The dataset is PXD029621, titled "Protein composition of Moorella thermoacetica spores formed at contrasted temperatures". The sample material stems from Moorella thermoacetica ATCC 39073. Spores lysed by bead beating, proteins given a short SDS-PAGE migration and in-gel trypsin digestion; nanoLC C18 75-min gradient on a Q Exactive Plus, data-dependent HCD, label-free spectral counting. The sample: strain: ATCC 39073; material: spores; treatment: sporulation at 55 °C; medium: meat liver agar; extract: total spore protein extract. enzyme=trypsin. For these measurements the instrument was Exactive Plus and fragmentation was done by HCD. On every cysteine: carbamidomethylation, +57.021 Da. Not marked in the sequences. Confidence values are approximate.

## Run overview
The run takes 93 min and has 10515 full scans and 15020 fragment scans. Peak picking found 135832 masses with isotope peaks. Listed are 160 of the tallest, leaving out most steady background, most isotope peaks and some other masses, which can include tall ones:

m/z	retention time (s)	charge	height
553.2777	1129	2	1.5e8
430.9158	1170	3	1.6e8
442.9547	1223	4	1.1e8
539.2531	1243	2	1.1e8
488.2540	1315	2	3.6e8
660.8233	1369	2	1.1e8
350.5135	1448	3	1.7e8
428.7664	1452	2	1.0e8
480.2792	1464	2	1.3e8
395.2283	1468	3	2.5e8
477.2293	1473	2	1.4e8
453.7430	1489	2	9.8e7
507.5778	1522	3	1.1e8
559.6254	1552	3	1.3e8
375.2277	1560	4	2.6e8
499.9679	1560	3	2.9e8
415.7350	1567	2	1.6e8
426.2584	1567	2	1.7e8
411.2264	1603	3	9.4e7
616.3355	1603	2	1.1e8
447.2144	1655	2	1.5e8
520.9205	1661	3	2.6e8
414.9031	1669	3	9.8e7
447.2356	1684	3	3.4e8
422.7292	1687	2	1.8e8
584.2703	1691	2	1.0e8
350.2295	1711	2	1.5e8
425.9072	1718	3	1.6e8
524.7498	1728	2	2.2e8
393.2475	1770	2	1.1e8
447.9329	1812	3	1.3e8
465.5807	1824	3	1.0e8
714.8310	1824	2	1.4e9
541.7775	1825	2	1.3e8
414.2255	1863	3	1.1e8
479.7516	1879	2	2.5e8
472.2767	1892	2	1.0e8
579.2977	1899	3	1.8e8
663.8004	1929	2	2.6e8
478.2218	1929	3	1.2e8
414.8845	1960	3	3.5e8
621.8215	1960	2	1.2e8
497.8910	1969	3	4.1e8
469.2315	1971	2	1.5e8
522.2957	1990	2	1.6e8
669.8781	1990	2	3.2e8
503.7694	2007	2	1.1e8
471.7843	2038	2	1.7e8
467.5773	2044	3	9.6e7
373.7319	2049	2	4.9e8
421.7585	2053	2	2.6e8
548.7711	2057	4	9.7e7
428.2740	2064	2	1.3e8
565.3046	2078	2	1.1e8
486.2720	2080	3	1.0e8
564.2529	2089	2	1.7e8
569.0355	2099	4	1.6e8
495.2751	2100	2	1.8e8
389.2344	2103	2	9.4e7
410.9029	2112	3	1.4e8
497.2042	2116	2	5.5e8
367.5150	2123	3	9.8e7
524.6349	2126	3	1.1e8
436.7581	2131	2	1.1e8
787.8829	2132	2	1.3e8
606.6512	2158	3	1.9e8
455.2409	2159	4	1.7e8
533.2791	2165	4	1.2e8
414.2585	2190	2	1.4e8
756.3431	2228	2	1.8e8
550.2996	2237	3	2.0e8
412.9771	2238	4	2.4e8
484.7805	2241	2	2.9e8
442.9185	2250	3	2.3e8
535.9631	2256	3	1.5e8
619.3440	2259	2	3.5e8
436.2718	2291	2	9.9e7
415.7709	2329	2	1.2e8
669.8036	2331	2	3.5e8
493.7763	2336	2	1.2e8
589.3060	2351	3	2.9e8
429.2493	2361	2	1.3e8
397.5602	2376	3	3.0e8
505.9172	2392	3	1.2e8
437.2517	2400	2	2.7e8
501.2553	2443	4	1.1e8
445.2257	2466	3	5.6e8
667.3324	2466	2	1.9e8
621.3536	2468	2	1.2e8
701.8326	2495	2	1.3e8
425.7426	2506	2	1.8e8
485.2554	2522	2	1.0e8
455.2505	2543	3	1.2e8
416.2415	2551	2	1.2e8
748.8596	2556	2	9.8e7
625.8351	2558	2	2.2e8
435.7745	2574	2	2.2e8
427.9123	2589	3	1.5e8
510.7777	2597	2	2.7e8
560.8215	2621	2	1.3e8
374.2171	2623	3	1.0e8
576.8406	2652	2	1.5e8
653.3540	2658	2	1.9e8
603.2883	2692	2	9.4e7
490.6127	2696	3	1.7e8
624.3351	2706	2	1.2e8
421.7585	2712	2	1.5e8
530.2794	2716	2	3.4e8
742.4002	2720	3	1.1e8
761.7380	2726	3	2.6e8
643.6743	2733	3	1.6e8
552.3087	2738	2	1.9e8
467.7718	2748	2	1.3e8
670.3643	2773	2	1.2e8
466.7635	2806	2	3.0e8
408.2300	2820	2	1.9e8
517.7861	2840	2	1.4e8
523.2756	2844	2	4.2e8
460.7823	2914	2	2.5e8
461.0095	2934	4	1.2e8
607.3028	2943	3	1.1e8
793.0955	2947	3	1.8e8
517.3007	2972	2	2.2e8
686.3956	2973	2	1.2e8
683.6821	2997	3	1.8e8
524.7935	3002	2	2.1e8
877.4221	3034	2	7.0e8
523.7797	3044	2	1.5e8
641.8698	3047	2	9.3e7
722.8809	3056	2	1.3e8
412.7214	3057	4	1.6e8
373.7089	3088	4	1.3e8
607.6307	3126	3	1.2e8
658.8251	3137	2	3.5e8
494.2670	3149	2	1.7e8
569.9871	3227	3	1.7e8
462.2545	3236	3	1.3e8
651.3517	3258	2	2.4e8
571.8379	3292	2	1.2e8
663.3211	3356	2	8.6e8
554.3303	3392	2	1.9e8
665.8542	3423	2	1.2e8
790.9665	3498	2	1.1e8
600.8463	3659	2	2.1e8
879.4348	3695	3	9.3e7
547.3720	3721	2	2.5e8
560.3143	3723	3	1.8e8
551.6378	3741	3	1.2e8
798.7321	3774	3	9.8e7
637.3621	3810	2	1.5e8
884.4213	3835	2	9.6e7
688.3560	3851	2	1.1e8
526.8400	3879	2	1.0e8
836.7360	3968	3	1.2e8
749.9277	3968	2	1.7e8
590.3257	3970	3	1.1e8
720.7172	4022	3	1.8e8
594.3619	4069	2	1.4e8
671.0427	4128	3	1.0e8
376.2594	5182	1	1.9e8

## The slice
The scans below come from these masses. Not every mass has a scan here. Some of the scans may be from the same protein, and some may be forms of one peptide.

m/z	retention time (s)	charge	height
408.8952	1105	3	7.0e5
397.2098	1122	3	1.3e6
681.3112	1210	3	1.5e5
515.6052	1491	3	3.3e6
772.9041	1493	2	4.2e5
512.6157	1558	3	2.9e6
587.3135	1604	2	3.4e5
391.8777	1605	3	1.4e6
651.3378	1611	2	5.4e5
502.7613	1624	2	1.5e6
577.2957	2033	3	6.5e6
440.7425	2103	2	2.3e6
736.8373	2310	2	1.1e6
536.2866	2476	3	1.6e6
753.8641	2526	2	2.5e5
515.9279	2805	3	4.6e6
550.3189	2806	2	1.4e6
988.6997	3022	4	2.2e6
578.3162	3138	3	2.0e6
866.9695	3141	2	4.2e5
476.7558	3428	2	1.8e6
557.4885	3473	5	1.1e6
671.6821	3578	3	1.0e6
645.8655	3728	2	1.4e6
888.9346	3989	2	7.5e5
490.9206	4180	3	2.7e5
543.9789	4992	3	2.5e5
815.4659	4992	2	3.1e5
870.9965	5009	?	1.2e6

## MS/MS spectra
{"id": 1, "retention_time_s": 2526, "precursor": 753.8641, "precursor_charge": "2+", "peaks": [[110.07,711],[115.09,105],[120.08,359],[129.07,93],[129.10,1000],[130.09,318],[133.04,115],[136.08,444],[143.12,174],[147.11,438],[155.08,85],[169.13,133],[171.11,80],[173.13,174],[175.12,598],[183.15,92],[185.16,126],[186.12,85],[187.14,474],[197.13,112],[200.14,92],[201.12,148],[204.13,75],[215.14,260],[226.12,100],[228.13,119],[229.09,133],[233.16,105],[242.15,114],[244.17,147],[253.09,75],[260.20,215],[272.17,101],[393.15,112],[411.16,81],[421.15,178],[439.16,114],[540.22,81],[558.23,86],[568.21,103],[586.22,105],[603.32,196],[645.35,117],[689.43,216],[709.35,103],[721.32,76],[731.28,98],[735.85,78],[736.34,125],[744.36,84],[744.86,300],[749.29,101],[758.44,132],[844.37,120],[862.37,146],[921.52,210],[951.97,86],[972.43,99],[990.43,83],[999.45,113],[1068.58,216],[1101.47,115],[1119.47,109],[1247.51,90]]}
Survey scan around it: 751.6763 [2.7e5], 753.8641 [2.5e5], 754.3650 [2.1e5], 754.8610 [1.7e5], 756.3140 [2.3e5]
Sequence: EGDHFYLQEQIK
Posterior probability: 0.99
Protein: protein-glutamate O-methyltransferase (Moth_0801, Q2RKC0)
Ions assigned: 110.07 = H immonium; 120.08 = F immonium; 129.10 = y1-18; 130.09 = y1-17; 136.08 = Y immonium; 147.11 = y1; 242.15 = int. LQ; 253.09 = int. DH; 260.20 = y2; 411.16 = a4; 421.15 = b4-18; 439.16 = b4; 558.23 = a5; 568.21 = b5-18; 586.22 = b5; 603.32 = y9^2+; 645.35 = y5; 731.28 = b6-18; 744.86 = precursor-18^2+; 749.29 = b6; 758.44 = y6; 844.37 = b7-18; 862.37 = b7; 972.43 = b8-18; 990.43 = b8; 1068.58 = y8; 1101.47 = b9-18; 1119.47 = b9; 1247.51 = b10

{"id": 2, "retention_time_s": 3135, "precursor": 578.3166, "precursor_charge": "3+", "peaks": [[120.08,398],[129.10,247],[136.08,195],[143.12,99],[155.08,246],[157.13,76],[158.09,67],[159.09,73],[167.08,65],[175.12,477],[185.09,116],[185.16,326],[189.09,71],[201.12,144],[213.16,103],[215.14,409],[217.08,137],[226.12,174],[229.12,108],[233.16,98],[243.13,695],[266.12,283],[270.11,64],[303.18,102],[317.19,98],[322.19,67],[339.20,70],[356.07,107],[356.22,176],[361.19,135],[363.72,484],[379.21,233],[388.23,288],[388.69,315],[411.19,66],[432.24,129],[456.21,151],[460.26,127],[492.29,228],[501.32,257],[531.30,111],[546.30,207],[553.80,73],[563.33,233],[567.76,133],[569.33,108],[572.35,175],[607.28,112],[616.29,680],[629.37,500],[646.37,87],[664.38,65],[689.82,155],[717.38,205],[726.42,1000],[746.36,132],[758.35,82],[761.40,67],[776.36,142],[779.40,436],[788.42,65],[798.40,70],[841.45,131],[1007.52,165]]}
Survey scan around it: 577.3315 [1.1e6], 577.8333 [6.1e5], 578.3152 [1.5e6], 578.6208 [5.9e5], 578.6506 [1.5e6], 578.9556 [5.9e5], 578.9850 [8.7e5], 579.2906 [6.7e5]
Sequence: HQILATDIDPGALAAAR
Posterior probability: 0.99
Protein: protein-glutamate O-methyltransferase (Moth_0801, Q2RKC0)
Ions assigned: 155.08 = int. PG; 158.09 = y1-17; 175.12 = y1; 189.09 = int. TD-28; 201.12 = int. DI-28; 217.08 = int. TD; 226.12 = int. PGA; 229.12 = int. DI; 266.12 = b2; 270.11 = int. DPG; 317.19 = y3; 339.20 = int. PGAL; 361.19 = b3-18; 363.72 = y8^2+; 379.21 = b3; 388.23 = y4; 492.29 = b4; 501.32 = y5; 546.30 = b5-17; 563.33 = b5; 572.35 = y6; 629.37 = y7; 646.37 = b6-18; 664.38 = b6; 726.42 = y8; 761.40 = b7-18; 779.40 = b7; 841.45 = y9; 1007.52 = b9

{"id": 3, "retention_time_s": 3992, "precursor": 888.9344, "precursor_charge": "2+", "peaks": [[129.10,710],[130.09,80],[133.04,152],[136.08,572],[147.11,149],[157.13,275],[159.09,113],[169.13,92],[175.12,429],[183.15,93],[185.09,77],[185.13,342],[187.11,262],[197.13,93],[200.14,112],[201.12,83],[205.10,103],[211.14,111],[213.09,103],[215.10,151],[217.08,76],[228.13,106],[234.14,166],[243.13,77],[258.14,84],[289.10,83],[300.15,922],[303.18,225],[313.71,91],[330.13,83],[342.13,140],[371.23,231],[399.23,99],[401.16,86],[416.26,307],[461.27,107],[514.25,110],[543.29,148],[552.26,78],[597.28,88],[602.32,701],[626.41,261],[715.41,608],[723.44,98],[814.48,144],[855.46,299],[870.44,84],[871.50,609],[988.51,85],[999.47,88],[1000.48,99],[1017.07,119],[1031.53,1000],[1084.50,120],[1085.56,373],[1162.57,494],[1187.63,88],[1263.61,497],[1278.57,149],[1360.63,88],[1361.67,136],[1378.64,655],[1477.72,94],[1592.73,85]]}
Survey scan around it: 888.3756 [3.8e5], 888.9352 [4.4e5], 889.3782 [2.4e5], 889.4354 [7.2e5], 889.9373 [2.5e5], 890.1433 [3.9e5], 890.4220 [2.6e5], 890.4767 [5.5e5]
Sequence: LADVDTMCGVIGELGAR
Posterior probability: 0.99
Protein: UDP-N-acetylglucosamine 1-carboxyvinyltransferase (murA, Q2RFY2)
Ions assigned: 133.04 = C(cam) immonium; 157.13 = a2; 175.12 = y1; 185.13 = b2; 187.11 = int. DV-28; 215.10 = int. DV; 217.08 = int. DT; 243.13 = int. EL; 300.15 = b3; 303.18 = y3; 371.23 = a4; 399.23 = b4; 416.26 = y4; 514.25 = b5; 597.28 = b6-18; 602.32 = y6; 715.41 = y7; 814.48 = y8; 871.50 = y9; 1031.53 = y10; 1162.57 = y11; 1263.61 = y12; 1360.63 = y13-18; 1378.64 = y13; 1477.72 = y14; 1592.73 = y15

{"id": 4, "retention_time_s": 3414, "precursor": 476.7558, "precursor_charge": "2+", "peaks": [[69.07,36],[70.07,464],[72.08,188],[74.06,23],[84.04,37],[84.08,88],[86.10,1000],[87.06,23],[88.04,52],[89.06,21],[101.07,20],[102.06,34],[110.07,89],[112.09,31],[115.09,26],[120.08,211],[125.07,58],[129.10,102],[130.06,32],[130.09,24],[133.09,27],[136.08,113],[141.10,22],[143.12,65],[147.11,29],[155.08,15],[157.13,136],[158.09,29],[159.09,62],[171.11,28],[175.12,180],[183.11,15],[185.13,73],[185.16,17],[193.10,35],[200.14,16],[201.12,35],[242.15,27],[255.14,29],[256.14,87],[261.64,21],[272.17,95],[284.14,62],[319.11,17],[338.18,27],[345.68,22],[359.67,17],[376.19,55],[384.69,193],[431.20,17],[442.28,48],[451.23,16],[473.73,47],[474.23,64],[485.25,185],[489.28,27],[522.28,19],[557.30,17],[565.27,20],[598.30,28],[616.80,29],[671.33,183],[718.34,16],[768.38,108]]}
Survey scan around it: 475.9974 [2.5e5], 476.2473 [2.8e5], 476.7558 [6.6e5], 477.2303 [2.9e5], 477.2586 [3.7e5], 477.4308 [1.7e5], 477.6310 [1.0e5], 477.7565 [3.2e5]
Sequence: IAPWFYR
Posterior probability: 0.98
Protein: protein-glutamate O-methyltransferase (Moth_0801, Q2RKC0)
Ions assigned: 70.07 = P immonium; 86.10 = L/I immonium; 112.09 = R-17 immonium; 120.08 = F immonium; 136.08 = Y immonium; 157.13 = a2; 158.09 = y1-17; 159.09 = W immonium; 175.12 = y1; 185.13 = b2; 256.14 = int. PW-28; 284.14 = int. PW; 338.18 = y2; 384.69 = y5^2+; 431.20 = int. PWF; 485.25 = y3; 671.33 = y4; 768.38 = y5

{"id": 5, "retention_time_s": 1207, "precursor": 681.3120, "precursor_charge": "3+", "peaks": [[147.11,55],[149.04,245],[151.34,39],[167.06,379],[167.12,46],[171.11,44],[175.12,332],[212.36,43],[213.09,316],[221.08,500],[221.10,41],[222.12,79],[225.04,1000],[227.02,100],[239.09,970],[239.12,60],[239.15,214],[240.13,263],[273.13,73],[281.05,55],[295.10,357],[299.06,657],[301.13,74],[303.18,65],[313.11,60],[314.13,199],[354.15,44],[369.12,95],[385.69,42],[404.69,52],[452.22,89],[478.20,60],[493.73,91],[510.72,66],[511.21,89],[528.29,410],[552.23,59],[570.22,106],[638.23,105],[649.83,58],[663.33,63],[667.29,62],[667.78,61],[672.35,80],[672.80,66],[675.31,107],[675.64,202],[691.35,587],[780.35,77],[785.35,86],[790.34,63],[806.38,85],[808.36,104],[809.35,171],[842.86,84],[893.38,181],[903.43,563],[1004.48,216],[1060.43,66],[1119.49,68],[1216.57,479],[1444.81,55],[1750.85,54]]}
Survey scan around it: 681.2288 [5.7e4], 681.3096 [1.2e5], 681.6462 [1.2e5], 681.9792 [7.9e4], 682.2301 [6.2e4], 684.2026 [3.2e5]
Sequence: QKTDDTHPDTPDYPQQR
Posterior probability: 0.99
Protein: Trimethylamine-N-oxide reductase (Cytochrome c) (Moth_1389, Q2RIN7)
Ions assigned: 175.12 = y1; 213.09 = int. PD; 221.10 = int. TH-18; 239.12 = int. TH; 239.15 = b2-18; 240.13 = b2-17; 303.18 = y2; 314.13 = int. PDT; 404.69 = b7-18^2+; 452.22 = y7^2+; 493.73 = y8-18^2+; 510.72 = b9-18^2+; 511.21 = b9-17^2+; 528.29 = y4; 667.29 = b12-18^2+; 667.78 = b12-17^2+; 675.31 = precursor-18^3+; 675.64 = precursor-17^3+; 691.35 = y5; 785.35 = y13^2+; 806.38 = y6; 808.36 = b7-18; 809.35 = b7-17; 842.86 = y14^2+; 893.38 = y15^2+; 903.43 = y7; 1004.48 = y8; 1119.49 = y9; 1216.57 = y10

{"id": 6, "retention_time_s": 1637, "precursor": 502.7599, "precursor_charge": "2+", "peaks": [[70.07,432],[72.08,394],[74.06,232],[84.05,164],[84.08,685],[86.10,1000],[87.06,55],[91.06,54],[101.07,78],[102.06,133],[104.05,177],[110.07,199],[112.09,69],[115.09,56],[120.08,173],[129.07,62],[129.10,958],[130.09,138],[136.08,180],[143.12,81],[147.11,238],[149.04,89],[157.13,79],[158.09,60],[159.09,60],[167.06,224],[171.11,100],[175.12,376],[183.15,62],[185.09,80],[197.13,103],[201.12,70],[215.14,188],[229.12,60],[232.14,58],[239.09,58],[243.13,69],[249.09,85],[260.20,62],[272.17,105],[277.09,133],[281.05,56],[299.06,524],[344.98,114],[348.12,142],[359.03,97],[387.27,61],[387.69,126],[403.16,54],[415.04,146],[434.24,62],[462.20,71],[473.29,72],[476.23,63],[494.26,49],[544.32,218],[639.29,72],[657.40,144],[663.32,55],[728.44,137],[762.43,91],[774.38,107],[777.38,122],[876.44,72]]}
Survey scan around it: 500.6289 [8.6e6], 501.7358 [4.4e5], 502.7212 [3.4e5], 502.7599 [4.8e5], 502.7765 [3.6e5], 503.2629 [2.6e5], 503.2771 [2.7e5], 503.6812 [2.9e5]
Sequence: M[Oxidation]EAIAIQGR
Posterior probability: 0.90
Protein: UDP-N-acetylglucosamine 1-carboxyvinyltransferase (murA, Q2RFY2)
Ions assigned: 84.05 = E-18 immonium; 86.10 = L/I immonium; 101.07 = Q immonium; 102.06 = E immonium; 104.05 = M immonium; 112.09 = R-17 immonium; 158.09 = y1-17; 175.12 = y1; 232.14 = y2; 249.09 = a2; 277.09 = b2; 348.12 = b3; 473.29 = y4; 544.32 = y5; 657.40 = y6; 728.44 = y7

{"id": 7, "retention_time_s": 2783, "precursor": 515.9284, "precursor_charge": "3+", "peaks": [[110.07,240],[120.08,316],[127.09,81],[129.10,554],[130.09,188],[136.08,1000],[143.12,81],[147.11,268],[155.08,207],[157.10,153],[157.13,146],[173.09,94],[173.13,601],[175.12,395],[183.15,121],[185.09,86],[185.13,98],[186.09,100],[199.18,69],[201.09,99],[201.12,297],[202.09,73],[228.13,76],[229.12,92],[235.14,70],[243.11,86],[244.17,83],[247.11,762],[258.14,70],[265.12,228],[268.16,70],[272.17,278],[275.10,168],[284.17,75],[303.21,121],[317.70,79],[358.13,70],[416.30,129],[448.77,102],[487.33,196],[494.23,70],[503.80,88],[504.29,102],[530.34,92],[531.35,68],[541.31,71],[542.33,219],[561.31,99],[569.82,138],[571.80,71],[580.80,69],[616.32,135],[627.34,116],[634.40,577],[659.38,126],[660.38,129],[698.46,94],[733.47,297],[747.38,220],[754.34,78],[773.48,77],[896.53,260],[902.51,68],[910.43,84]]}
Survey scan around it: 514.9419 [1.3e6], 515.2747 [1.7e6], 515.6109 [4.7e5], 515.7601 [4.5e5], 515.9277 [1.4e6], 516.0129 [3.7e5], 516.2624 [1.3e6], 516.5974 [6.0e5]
Sequence: no confident match

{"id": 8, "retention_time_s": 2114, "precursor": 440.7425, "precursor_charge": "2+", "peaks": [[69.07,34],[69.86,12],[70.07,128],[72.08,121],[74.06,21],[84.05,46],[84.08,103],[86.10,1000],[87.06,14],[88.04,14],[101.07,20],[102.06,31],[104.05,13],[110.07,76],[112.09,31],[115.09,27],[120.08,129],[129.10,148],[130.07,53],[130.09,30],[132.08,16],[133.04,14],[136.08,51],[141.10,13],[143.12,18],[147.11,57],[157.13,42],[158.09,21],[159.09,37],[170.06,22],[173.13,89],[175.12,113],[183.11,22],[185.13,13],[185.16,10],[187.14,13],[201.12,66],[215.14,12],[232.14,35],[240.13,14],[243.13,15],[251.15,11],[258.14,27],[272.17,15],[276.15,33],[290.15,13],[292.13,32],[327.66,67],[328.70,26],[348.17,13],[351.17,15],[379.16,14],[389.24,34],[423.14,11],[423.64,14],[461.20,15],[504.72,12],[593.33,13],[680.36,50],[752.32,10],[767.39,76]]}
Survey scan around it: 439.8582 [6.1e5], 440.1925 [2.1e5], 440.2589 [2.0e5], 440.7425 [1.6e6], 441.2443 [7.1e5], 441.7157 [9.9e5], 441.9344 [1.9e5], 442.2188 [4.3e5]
Sequence: ISSGFLEK
Posterior probability: 0.99
Protein: UDP-N-acetylglucosamine 1-carboxyvinyltransferase (murA, Q2RFY2)
Ions assigned: 84.05 = E-18 immonium; 84.08 = K-17 immonium; 86.10 = L/I immonium; 102.06 = E immonium; 120.08 = F immonium; 129.10 = y1-18; 130.09 = y1-17; 147.11 = y1; 173.13 = a2; 183.11 = b2-18; 201.12 = b2; 215.14 = int. LE-28; 243.13 = int. LE; 258.14 = y2-18; 276.15 = y2; 292.13 = int. SGF; 379.16 = int. SSGF; 389.24 = y3; 593.33 = y5; 680.36 = y6; 767.39 = y7

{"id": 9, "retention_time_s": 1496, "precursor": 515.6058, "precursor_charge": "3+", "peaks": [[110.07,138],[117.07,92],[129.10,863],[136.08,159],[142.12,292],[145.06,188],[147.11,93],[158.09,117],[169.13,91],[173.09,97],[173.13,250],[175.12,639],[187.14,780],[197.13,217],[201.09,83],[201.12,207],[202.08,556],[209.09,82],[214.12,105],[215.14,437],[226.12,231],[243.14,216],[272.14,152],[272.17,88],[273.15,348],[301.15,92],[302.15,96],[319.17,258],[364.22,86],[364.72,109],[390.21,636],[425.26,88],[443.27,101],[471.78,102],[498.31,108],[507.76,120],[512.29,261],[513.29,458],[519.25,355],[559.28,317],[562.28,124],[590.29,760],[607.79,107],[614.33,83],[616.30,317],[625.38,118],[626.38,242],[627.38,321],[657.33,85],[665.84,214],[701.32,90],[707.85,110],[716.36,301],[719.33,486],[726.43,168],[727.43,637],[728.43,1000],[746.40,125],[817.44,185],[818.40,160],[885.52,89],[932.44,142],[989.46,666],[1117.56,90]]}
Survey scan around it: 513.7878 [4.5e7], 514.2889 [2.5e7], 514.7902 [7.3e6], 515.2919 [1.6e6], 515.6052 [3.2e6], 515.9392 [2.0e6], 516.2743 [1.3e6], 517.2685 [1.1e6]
Sequence: ITVNKGNVEAEAGSR
Posterior probability: 0.99
Protein: UDP-N-acetylglucosamine 1-carboxyvinyltransferase (murA, Q2RFY2)
Ions assigned: 117.07 = int. GS-28; 145.06 = int. GS; 158.09 = y1-17; 173.09 = int. EA-28; 173.13 = int. TV-28; 175.12 = y1; 187.14 = a2; 197.13 = b2-18; 201.09 = int. EA; 201.12 = int. TV; 214.12 = int. VN; 215.14 = b2; 243.14 = int. NK; 302.15 = y3-17; 319.17 = y3; 390.21 = y4; 519.25 = y5; 559.28 = y11^2+; 590.29 = y6; 607.79 = y12-17^2+; 616.30 = y12^2+; 657.33 = y13-17^2+; 665.84 = y13^2+; 701.32 = y7-18; 707.85 = y14-17^2+; 716.36 = y14^2+; 719.33 = y7; 818.40 = y8; 932.44 = y9; 989.46 = y10; 1117.56 = y11

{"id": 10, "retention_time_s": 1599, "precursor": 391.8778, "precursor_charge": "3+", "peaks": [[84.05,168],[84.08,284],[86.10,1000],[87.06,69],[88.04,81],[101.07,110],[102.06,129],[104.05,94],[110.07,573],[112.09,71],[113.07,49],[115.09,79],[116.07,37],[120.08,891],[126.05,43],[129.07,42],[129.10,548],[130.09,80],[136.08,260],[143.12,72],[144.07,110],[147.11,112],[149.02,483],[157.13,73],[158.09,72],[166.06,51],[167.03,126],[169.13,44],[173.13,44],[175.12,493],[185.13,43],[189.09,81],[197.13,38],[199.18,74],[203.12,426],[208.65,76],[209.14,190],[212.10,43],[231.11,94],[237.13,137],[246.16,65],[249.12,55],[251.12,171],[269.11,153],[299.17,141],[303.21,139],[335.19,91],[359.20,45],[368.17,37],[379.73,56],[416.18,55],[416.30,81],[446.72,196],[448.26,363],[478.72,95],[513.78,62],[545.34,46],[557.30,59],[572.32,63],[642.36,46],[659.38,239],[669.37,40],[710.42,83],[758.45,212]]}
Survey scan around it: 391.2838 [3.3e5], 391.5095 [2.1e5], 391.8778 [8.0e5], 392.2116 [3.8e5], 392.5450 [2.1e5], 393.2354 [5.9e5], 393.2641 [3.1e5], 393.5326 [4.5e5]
Sequence: FMHVNELKR
Posterior probability: 0.99
Protein: UDP-N-acetylglucosamine 1-carboxyvinyltransferase (murA, Q2RFY2)
Ions assigned: 84.05 = E-18 immonium; 84.08 = K-17 immonium; 86.10 = L/I immonium; 87.06 = N immonium; 102.06 = E immonium; 104.05 = M immonium; 110.07 = H immonium; 112.09 = R-17 immonium; 120.08 = F immonium; 158.09 = y1-17; 175.12 = y1; 208.65 = y3^2+; 209.14 = int. HV-28; 237.13 = int. HV; 249.12 = b4-18^2+; 251.12 = a2; 269.11 = int. MH; 299.17 = y7^3+; 303.21 = y2; 368.17 = int. MHV; 379.73 = y6^2+; 416.18 = b3; 416.30 = y3; 448.26 = y7^2+; 513.78 = y8^2+; 545.34 = y4; 642.36 = y5-17; 659.38 = y5; 758.45 = y6

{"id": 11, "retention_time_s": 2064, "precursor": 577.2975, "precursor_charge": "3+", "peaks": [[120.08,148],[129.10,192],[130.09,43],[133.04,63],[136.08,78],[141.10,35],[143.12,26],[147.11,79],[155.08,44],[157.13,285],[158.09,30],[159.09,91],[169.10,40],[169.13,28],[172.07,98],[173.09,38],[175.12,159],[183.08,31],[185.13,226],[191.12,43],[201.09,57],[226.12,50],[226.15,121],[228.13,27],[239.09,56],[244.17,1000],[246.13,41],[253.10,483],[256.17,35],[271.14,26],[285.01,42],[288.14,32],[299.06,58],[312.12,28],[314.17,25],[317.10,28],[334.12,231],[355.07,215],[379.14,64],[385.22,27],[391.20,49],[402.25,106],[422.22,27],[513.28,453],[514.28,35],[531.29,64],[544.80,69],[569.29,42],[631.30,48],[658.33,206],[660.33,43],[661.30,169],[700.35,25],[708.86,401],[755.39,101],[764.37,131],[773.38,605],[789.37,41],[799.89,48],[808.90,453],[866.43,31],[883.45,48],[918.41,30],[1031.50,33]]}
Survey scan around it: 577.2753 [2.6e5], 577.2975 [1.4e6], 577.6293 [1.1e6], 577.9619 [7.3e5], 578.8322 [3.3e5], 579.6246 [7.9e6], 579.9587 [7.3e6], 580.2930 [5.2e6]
Sequence: LAETGARLEEEEGGIR
Posterior probability: 0.99
Protein: UDP-N-acetylglucosamine 1-carboxyvinyltransferase (murA, Q2RFY2)
Ions assigned: 157.13 = a2; 158.09 = y1-17; 173.09 = int. AE-28; 175.12 = y1; 183.08 = int. AE-18; 185.13 = b2; 201.09 = int. AE; 228.13 = int. GGI; 314.17 = b3; 385.22 = y4-17; 402.25 = y4; 513.28 = y5-18; 531.29 = y5; 658.33 = y12^2+; 660.33 = y6; 708.86 = y13^2+; 764.37 = y14-18^2+; 773.38 = y14^2+; 789.37 = y7; 799.89 = y15-18^2+; 808.90 = y15^2+; 918.41 = y8; 1031.50 = y9

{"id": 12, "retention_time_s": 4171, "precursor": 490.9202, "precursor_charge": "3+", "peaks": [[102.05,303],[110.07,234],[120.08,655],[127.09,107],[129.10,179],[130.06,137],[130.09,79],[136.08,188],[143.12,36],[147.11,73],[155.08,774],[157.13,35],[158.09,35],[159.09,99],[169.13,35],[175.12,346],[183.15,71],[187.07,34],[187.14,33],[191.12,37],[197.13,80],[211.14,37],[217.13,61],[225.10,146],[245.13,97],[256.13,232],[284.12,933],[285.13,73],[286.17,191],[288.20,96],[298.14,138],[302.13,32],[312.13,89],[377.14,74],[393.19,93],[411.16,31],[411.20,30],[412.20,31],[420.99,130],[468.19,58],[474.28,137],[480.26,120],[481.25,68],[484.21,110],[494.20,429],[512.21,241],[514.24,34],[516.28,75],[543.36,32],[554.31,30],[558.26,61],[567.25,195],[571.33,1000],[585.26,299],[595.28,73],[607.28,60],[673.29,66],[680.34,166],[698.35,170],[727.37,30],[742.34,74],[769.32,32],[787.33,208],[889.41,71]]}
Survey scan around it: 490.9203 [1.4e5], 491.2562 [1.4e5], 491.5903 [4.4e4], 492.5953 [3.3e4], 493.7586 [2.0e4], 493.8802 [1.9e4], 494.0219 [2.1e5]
Sequence: SHSVFDNIPWLR
Posterior probability: 0.99
Protein: Trimethylamine-N-oxide reductase (Cytochrome c) (Moth_1389, Q2RIN7)
Ions assigned: 110.07 = H immonium; 120.08 = F immonium; 158.09 = y1-17; 159.09 = W immonium; 175.12 = y1; 225.10 = b2; 286.17 = y4^2+; 288.20 = y2; 312.13 = b3; 377.14 = int. FDN; 393.19 = b4-18; 474.28 = y3; 554.31 = y4-17; 558.26 = b5; 571.33 = y4; 673.29 = b6; 769.32 = b7-18; 787.33 = b7

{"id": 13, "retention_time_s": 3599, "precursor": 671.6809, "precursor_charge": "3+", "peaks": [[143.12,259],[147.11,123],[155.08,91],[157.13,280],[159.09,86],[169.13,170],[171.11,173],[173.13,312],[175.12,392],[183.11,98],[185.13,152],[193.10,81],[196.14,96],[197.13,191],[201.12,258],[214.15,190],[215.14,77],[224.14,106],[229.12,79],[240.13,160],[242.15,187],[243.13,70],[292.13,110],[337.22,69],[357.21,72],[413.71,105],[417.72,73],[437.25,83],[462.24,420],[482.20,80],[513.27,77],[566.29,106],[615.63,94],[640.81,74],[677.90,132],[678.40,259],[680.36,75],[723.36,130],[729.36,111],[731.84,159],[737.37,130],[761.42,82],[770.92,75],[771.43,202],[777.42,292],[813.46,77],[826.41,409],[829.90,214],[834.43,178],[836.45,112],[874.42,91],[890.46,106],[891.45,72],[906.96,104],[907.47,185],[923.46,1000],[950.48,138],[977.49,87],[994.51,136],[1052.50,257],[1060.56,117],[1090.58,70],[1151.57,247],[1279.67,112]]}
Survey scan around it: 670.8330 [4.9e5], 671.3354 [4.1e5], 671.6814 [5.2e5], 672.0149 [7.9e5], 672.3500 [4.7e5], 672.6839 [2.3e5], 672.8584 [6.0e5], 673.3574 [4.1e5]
Sequence: ISSGFLEKVEPPYEYVR
Posterior probability: 0.99
Protein: UDP-N-acetylglucosamine 1-carboxyvinyltransferase (murA, Q2RFY2)
Ions assigned: 173.13 = a2; 175.12 = y1; 183.11 = b2-18; 201.12 = b2; 215.14 = int. LE-28; 229.12 = int. VE; 243.13 = int. LE; 292.13 = int. SGF; 357.21 = int. EKV; 413.71 = y6^2+; 437.25 = y3; 462.24 = y7^2+; 566.29 = y4; 729.36 = y5; 826.41 = y6; 906.96 = y15^2+; 923.46 = y7; 950.48 = y16^2+; 1052.50 = y8; 1090.58 = b10; 1151.57 = y9; 1279.67 = y10

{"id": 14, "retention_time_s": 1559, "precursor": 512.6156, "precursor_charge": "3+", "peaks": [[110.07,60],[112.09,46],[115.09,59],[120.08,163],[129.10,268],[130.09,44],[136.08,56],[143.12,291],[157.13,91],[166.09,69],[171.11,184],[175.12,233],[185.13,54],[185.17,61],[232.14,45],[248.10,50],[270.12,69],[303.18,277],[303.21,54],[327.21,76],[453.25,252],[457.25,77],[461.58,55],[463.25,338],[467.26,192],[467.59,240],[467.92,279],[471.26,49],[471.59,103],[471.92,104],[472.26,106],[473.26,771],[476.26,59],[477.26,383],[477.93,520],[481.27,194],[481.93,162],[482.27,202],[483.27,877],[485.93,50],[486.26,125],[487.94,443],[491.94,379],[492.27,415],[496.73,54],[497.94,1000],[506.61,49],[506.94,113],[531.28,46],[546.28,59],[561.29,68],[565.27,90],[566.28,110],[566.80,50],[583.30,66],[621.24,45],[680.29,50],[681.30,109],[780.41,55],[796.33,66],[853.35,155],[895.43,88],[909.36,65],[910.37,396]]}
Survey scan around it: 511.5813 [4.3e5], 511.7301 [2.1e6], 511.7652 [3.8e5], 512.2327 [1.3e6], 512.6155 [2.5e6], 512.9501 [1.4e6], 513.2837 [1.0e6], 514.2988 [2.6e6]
Sequence: unassigned

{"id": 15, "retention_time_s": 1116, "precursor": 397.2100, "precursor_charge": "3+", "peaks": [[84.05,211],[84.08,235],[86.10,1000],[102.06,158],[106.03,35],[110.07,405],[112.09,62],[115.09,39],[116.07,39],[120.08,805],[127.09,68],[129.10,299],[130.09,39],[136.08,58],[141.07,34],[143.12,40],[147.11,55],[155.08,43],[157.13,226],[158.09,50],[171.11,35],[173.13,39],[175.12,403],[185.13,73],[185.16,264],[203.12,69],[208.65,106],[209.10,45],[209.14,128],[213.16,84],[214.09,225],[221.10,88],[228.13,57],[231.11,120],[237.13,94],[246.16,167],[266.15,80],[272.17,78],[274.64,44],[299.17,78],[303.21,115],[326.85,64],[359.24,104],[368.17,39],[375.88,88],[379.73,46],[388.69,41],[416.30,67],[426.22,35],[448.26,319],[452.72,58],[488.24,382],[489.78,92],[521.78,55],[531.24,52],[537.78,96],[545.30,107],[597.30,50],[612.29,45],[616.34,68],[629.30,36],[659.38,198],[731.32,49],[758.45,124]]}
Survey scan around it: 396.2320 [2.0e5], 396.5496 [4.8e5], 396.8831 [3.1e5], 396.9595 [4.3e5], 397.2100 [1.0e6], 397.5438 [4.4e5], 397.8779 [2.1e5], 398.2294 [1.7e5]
Relative to scan 10, the neutral mass is about 16.00 Da heavier. The peaks in common include scan 10's y2, y3, y3^2+, y5, y6, y6^2+, y7^2+ and y7^3+. Shifted by that mass, divided by the ion's charge: scan 10's y8^2+ to 521.78.
Sequence: FM[Oxidation]HVNELKR
Posterior probability: 0.99
Protein: UDP-N-acetylglucosamine 1-carboxyvinyltransferase (murA, Q2RFY2)
Ions assigned: 84.05 = E-18 immonium; 84.08 = K-17 immonium; 86.10 = L/I immonium; 102.06 = E immonium; 110.07 = H immonium; 112.09 = R-17 immonium; 120.08 = F immonium; 158.09 = y1-17; 175.12 = y1; 208.65 = y3^2+; 209.14 = int. HV-28; 231.11 = b2-64; 237.13 = int. HV; 299.17 = y7^3+; 303.21 = y2; 368.17 = b3-64; 375.88 = precursor-64^3+; 379.73 = y6^2+; 416.30 = y3; 448.26 = y7^2+; 489.78 = y8-64^2+; 521.78 = y8^2+; 531.24 = b4; 659.38 = y5; 758.45 = y6

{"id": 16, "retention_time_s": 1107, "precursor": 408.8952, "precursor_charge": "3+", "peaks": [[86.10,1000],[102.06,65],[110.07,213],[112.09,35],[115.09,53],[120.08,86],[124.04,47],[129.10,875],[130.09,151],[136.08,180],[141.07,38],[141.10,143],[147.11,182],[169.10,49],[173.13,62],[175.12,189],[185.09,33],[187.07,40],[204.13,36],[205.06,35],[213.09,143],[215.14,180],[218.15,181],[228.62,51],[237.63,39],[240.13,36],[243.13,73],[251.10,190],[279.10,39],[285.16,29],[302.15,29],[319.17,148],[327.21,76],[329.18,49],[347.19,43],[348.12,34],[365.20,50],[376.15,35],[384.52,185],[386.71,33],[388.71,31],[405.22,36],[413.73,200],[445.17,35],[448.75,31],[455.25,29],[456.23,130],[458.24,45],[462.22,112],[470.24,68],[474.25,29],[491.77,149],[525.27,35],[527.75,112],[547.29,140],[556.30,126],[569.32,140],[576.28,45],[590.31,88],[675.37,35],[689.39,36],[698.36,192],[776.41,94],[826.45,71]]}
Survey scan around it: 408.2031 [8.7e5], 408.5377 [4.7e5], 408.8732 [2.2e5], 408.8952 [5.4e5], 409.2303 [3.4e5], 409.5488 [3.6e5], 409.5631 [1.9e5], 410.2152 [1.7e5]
Sequence: IEGVKELHGSR
Posterior probability: 0.99
Protein: UDP-N-acetylglucosamine 1-carboxyvinyltransferase (murA, Q2RFY2)
Ions assigned: 86.10 = L/I immonium; 102.06 = E immonium; 110.07 = H immonium; 112.09 = R-17 immonium; 175.12 = y1; 187.07 = int. EG; 215.14 = a2; 228.62 = y4^2+; 243.13 = b2; 285.16 = y5^2+; 302.15 = y3-17; 319.17 = y3; 405.22 = y7-17^2+; 413.73 = y7^2+; 456.23 = y4; 491.77 = y9^2+; 547.29 = y10-18^2+; 556.30 = y10^2+; 569.32 = y5; 698.36 = y6; 826.45 = y7
Likely also present: APDYSVKDEAK, charge 3, m/z 408.20; its peaks: 147.11 = y1; 169.10 = b2; 218.15 = y2; 347.19 = y3; 462.22 = y4; 590.31 = y5; 776.41 = y7

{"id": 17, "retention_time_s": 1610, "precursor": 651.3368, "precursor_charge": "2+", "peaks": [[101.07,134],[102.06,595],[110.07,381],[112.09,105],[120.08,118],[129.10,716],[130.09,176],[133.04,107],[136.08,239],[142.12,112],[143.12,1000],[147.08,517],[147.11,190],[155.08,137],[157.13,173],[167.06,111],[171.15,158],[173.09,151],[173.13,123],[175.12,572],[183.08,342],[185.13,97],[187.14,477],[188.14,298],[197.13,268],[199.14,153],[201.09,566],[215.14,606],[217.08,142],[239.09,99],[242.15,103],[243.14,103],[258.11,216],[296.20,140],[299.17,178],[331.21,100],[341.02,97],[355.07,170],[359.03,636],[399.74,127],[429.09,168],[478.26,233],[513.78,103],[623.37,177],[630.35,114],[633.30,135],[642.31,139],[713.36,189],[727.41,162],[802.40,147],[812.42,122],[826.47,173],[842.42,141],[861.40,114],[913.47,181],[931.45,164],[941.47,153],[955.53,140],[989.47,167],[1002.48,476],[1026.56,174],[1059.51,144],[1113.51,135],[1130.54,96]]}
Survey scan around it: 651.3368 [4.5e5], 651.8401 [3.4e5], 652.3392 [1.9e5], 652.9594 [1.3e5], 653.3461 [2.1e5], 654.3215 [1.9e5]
Sequence: ITVNKGNVEAEAG
Posterior probability: 0.99
Protein: UDP-N-acetylglucosamine 1-carboxyvinyltransferase (murA, Q2RFY2)
Ions assigned: 102.06 = E immonium; 147.08 = y2; 187.14 = a2; 197.13 = b2-18; 215.14 = b2; 258.11 = y3-18; 296.20 = b3-18; 478.26 = b9^2+; 513.78 = b10^2+; 727.41 = b7; 826.47 = b8; 955.53 = b9; 1026.56 = b10

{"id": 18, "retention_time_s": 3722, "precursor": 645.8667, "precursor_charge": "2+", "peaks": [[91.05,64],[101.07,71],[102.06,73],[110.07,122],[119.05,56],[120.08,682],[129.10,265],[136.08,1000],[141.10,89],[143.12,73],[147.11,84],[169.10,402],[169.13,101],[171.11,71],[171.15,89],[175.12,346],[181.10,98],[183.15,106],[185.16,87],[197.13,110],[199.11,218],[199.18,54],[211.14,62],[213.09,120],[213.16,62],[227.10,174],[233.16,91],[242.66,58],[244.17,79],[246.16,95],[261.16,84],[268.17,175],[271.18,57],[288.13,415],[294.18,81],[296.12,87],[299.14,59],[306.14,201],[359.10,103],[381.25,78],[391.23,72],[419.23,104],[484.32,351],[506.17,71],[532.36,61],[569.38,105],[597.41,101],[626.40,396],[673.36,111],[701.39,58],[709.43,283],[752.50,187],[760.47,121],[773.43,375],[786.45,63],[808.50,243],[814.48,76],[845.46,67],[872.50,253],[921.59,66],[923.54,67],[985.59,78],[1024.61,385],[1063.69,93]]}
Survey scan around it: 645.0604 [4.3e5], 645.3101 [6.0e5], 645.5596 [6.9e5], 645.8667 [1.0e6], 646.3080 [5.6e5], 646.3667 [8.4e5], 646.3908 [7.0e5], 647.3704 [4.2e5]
Sequence: ASFLVM[Oxidation]GPLLAR
Posterior probability: 0.99
Protein: UDP-N-acetylglucosamine 1-carboxyvinyltransferase (murA, Q2RFY2)
Ions assigned: 120.08 = F immonium; 175.12 = y1; 246.16 = y2; 268.17 = int. GPL; 288.13 = b3-18; 306.14 = b3; 381.25 = int. GPLL; 391.23 = a4; 419.23 = b4; 569.38 = y5; 626.40 = y6; 709.43 = y7-64; 773.43 = y7; 808.50 = y8-64; 872.50 = y8; 921.59 = y9-64; 985.59 = y9

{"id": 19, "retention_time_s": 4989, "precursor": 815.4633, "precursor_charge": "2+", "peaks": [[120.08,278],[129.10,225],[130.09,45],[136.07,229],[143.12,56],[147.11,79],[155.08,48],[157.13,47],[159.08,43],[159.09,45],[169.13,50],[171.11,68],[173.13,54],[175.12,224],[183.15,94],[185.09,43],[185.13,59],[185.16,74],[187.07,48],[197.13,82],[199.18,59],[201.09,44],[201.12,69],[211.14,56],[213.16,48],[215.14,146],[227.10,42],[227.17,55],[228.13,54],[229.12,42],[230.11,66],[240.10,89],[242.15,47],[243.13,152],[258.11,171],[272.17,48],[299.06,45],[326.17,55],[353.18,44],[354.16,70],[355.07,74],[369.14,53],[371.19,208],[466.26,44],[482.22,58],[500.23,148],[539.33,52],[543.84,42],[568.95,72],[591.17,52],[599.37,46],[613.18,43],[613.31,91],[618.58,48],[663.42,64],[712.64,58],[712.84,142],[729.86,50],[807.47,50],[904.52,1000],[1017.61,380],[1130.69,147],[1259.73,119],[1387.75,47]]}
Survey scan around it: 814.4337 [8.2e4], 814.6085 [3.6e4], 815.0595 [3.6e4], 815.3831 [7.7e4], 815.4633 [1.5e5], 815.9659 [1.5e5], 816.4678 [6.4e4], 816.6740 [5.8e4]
Sequence: LEQEILPSLLATFR
Posterior probability: 0.99
Protein: protein-glutamate O-methyltransferase (Moth_0801, Q2RKC0)
Ions assigned: 120.08 = F immonium; 157.13 = int. LA-28; 173.13 = int. SL-28; 175.12 = y1; 183.15 = int. LP-28; 185.09 = int. PS; 185.13 = int. LA; 199.18 = int. IL-28; 201.12 = int. SL; 211.14 = int. LP; 215.14 = a2; 227.17 = int. IL; 230.11 = int. EQ-28; 240.10 = int. EQ-18; 243.13 = b2; 258.11 = int. EQ; 353.18 = b3-18; 354.16 = b3-17; 371.19 = b3; 482.22 = b4-18; 500.23 = b4; 807.47 = y7; 904.52 = y8; 1017.61 = y9; 1130.69 = y10; 1259.73 = y11

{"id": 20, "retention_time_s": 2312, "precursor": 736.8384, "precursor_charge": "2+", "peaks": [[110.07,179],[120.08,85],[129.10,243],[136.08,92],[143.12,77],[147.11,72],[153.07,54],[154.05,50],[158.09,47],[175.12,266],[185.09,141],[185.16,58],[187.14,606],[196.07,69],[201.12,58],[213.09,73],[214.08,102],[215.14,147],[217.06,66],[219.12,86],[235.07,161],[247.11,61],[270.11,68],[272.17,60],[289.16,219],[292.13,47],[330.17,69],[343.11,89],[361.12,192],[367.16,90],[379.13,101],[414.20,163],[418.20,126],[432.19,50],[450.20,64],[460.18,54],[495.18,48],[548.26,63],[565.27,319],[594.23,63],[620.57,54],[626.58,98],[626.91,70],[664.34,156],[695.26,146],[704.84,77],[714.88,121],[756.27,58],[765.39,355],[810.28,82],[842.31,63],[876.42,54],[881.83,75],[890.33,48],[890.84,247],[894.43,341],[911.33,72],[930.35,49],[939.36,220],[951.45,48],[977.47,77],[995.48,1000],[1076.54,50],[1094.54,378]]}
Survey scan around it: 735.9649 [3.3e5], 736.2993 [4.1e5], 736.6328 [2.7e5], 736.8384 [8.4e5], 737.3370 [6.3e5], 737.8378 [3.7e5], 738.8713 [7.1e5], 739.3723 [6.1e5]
Sequence: GSSM[Oxidation]VTETVFENR
Posterior probability: 0.99
Protein: UDP-N-acetylglucosamine 1-carboxyvinyltransferase (murA, Q2RFY2)
Ions assigned: 120.08 = F immonium; 158.09 = y1-17; 175.12 = y1; 201.12 = int. VT; 214.08 = b3-18; 217.06 = int. SM[Oxidation]-18; 219.12 = int. M[Oxidation]V-28; 235.07 = int. SM[Oxidation]; 247.11 = int. M[Oxidation]V; 289.16 = y2; 361.12 = b4-18; 379.13 = b4; 414.20 = b5-64; 418.20 = y3; 565.27 = y4; 664.34 = y5; 704.84 = precursor-64^2+; 765.39 = y6; 876.42 = y7-18; 894.43 = y7; 977.47 = y8-18; 995.48 = y8; 1076.54 = y9-18; 1094.54 = y9
Likely also present: TLDPPGDFGEEHTDAECCR, charge 3, m/z 735.97; its peaks: 215.14 = b2; 330.17 = b3; 495.18 = y3; 695.26 = y5; 810.28 = y6

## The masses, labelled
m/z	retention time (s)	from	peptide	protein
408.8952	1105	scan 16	IEGVKELHGSR	murA
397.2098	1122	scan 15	FM[Oxidation]HVNELKR	murA
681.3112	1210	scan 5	QKTDDTHPDTPDYPQQR	Trimethylamine-N-oxide reductase (Cytochrome c) (Q2RIN7)
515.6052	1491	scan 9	ITVNKGNVEAEAGSR	murA
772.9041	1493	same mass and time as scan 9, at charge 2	ITVNKGNVEAEAGSR	murA
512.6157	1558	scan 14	unassigned	-
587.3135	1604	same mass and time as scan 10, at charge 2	FMHVNELKR	murA
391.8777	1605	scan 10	FMHVNELKR	murA
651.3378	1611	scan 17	ITVNKGNVEAEAG	murA
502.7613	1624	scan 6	M[Oxidation]EAIAIQGR	murA
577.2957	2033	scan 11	LAETGARLEEEEGGIR	murA
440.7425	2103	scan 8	ISSGFLEK	murA
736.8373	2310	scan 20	GSSM[Oxidation]VTETVFENR	murA
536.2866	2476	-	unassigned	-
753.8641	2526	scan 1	EGDHFYLQEQIK	protein-glutamate O-methyltransferase (Q2RKC0)
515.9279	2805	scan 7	unassigned	-
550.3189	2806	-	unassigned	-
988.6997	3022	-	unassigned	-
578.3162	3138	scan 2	HQILATDIDPGALAAAR	protein-glutamate O-methyltransferase (Q2RKC0)
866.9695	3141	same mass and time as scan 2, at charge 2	HQILATDIDPGALAAAR	protein-glutamate O-methyltransferase (Q2RKC0)
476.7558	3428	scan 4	IAPWFYR	protein-glutamate O-methyltransferase (Q2RKC0)
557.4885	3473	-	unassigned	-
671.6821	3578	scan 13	ISSGFLEKVEPPYEYVR	murA
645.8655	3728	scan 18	ASFLVM[Oxidation]GPLLAR	murA
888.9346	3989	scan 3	LADVDTMCGVIGELGAR	murA
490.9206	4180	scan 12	SHSVFDNIPWLR	Trimethylamine-N-oxide reductase (Cytochrome c) (Q2RIN7)
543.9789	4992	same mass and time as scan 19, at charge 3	LEQEILPSLLATFR	protein-glutamate O-methyltransferase (Q2RKC0)
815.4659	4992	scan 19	LEQEILPSLLATFR	protein-glutamate O-methyltransferase (Q2RKC0)
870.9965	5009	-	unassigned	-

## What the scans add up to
- Scans 1, 2, 4 and 19: 4 peptides of protein-glutamate O-methyltransferase (Moth_0801, Q2RKC0). These scans cover residues 80-93, 124-140, 164-175 and 247-253 of its 259 residues.
- Scans 3, 6, 8, 9, 10, 11, 13, 15, 16, 17, 18 and 20: 11 peptides of UDP-N-acetylglucosamine 1-carboxyvinyltransferase (murA, Q2RFY2). These scans cover residues 1-9, 47-63, 74-90, 94-105, 138-152, 217-227, 268-283 and 320-341 of its 419 residues.
- Scans 5 and 12: 2 peptides of Trimethylamine-N-oxide reductase (Cytochrome c) (Moth_1389, Q2RIN7). These scans cover residues 83-99 and 732-743 of its 857 residues.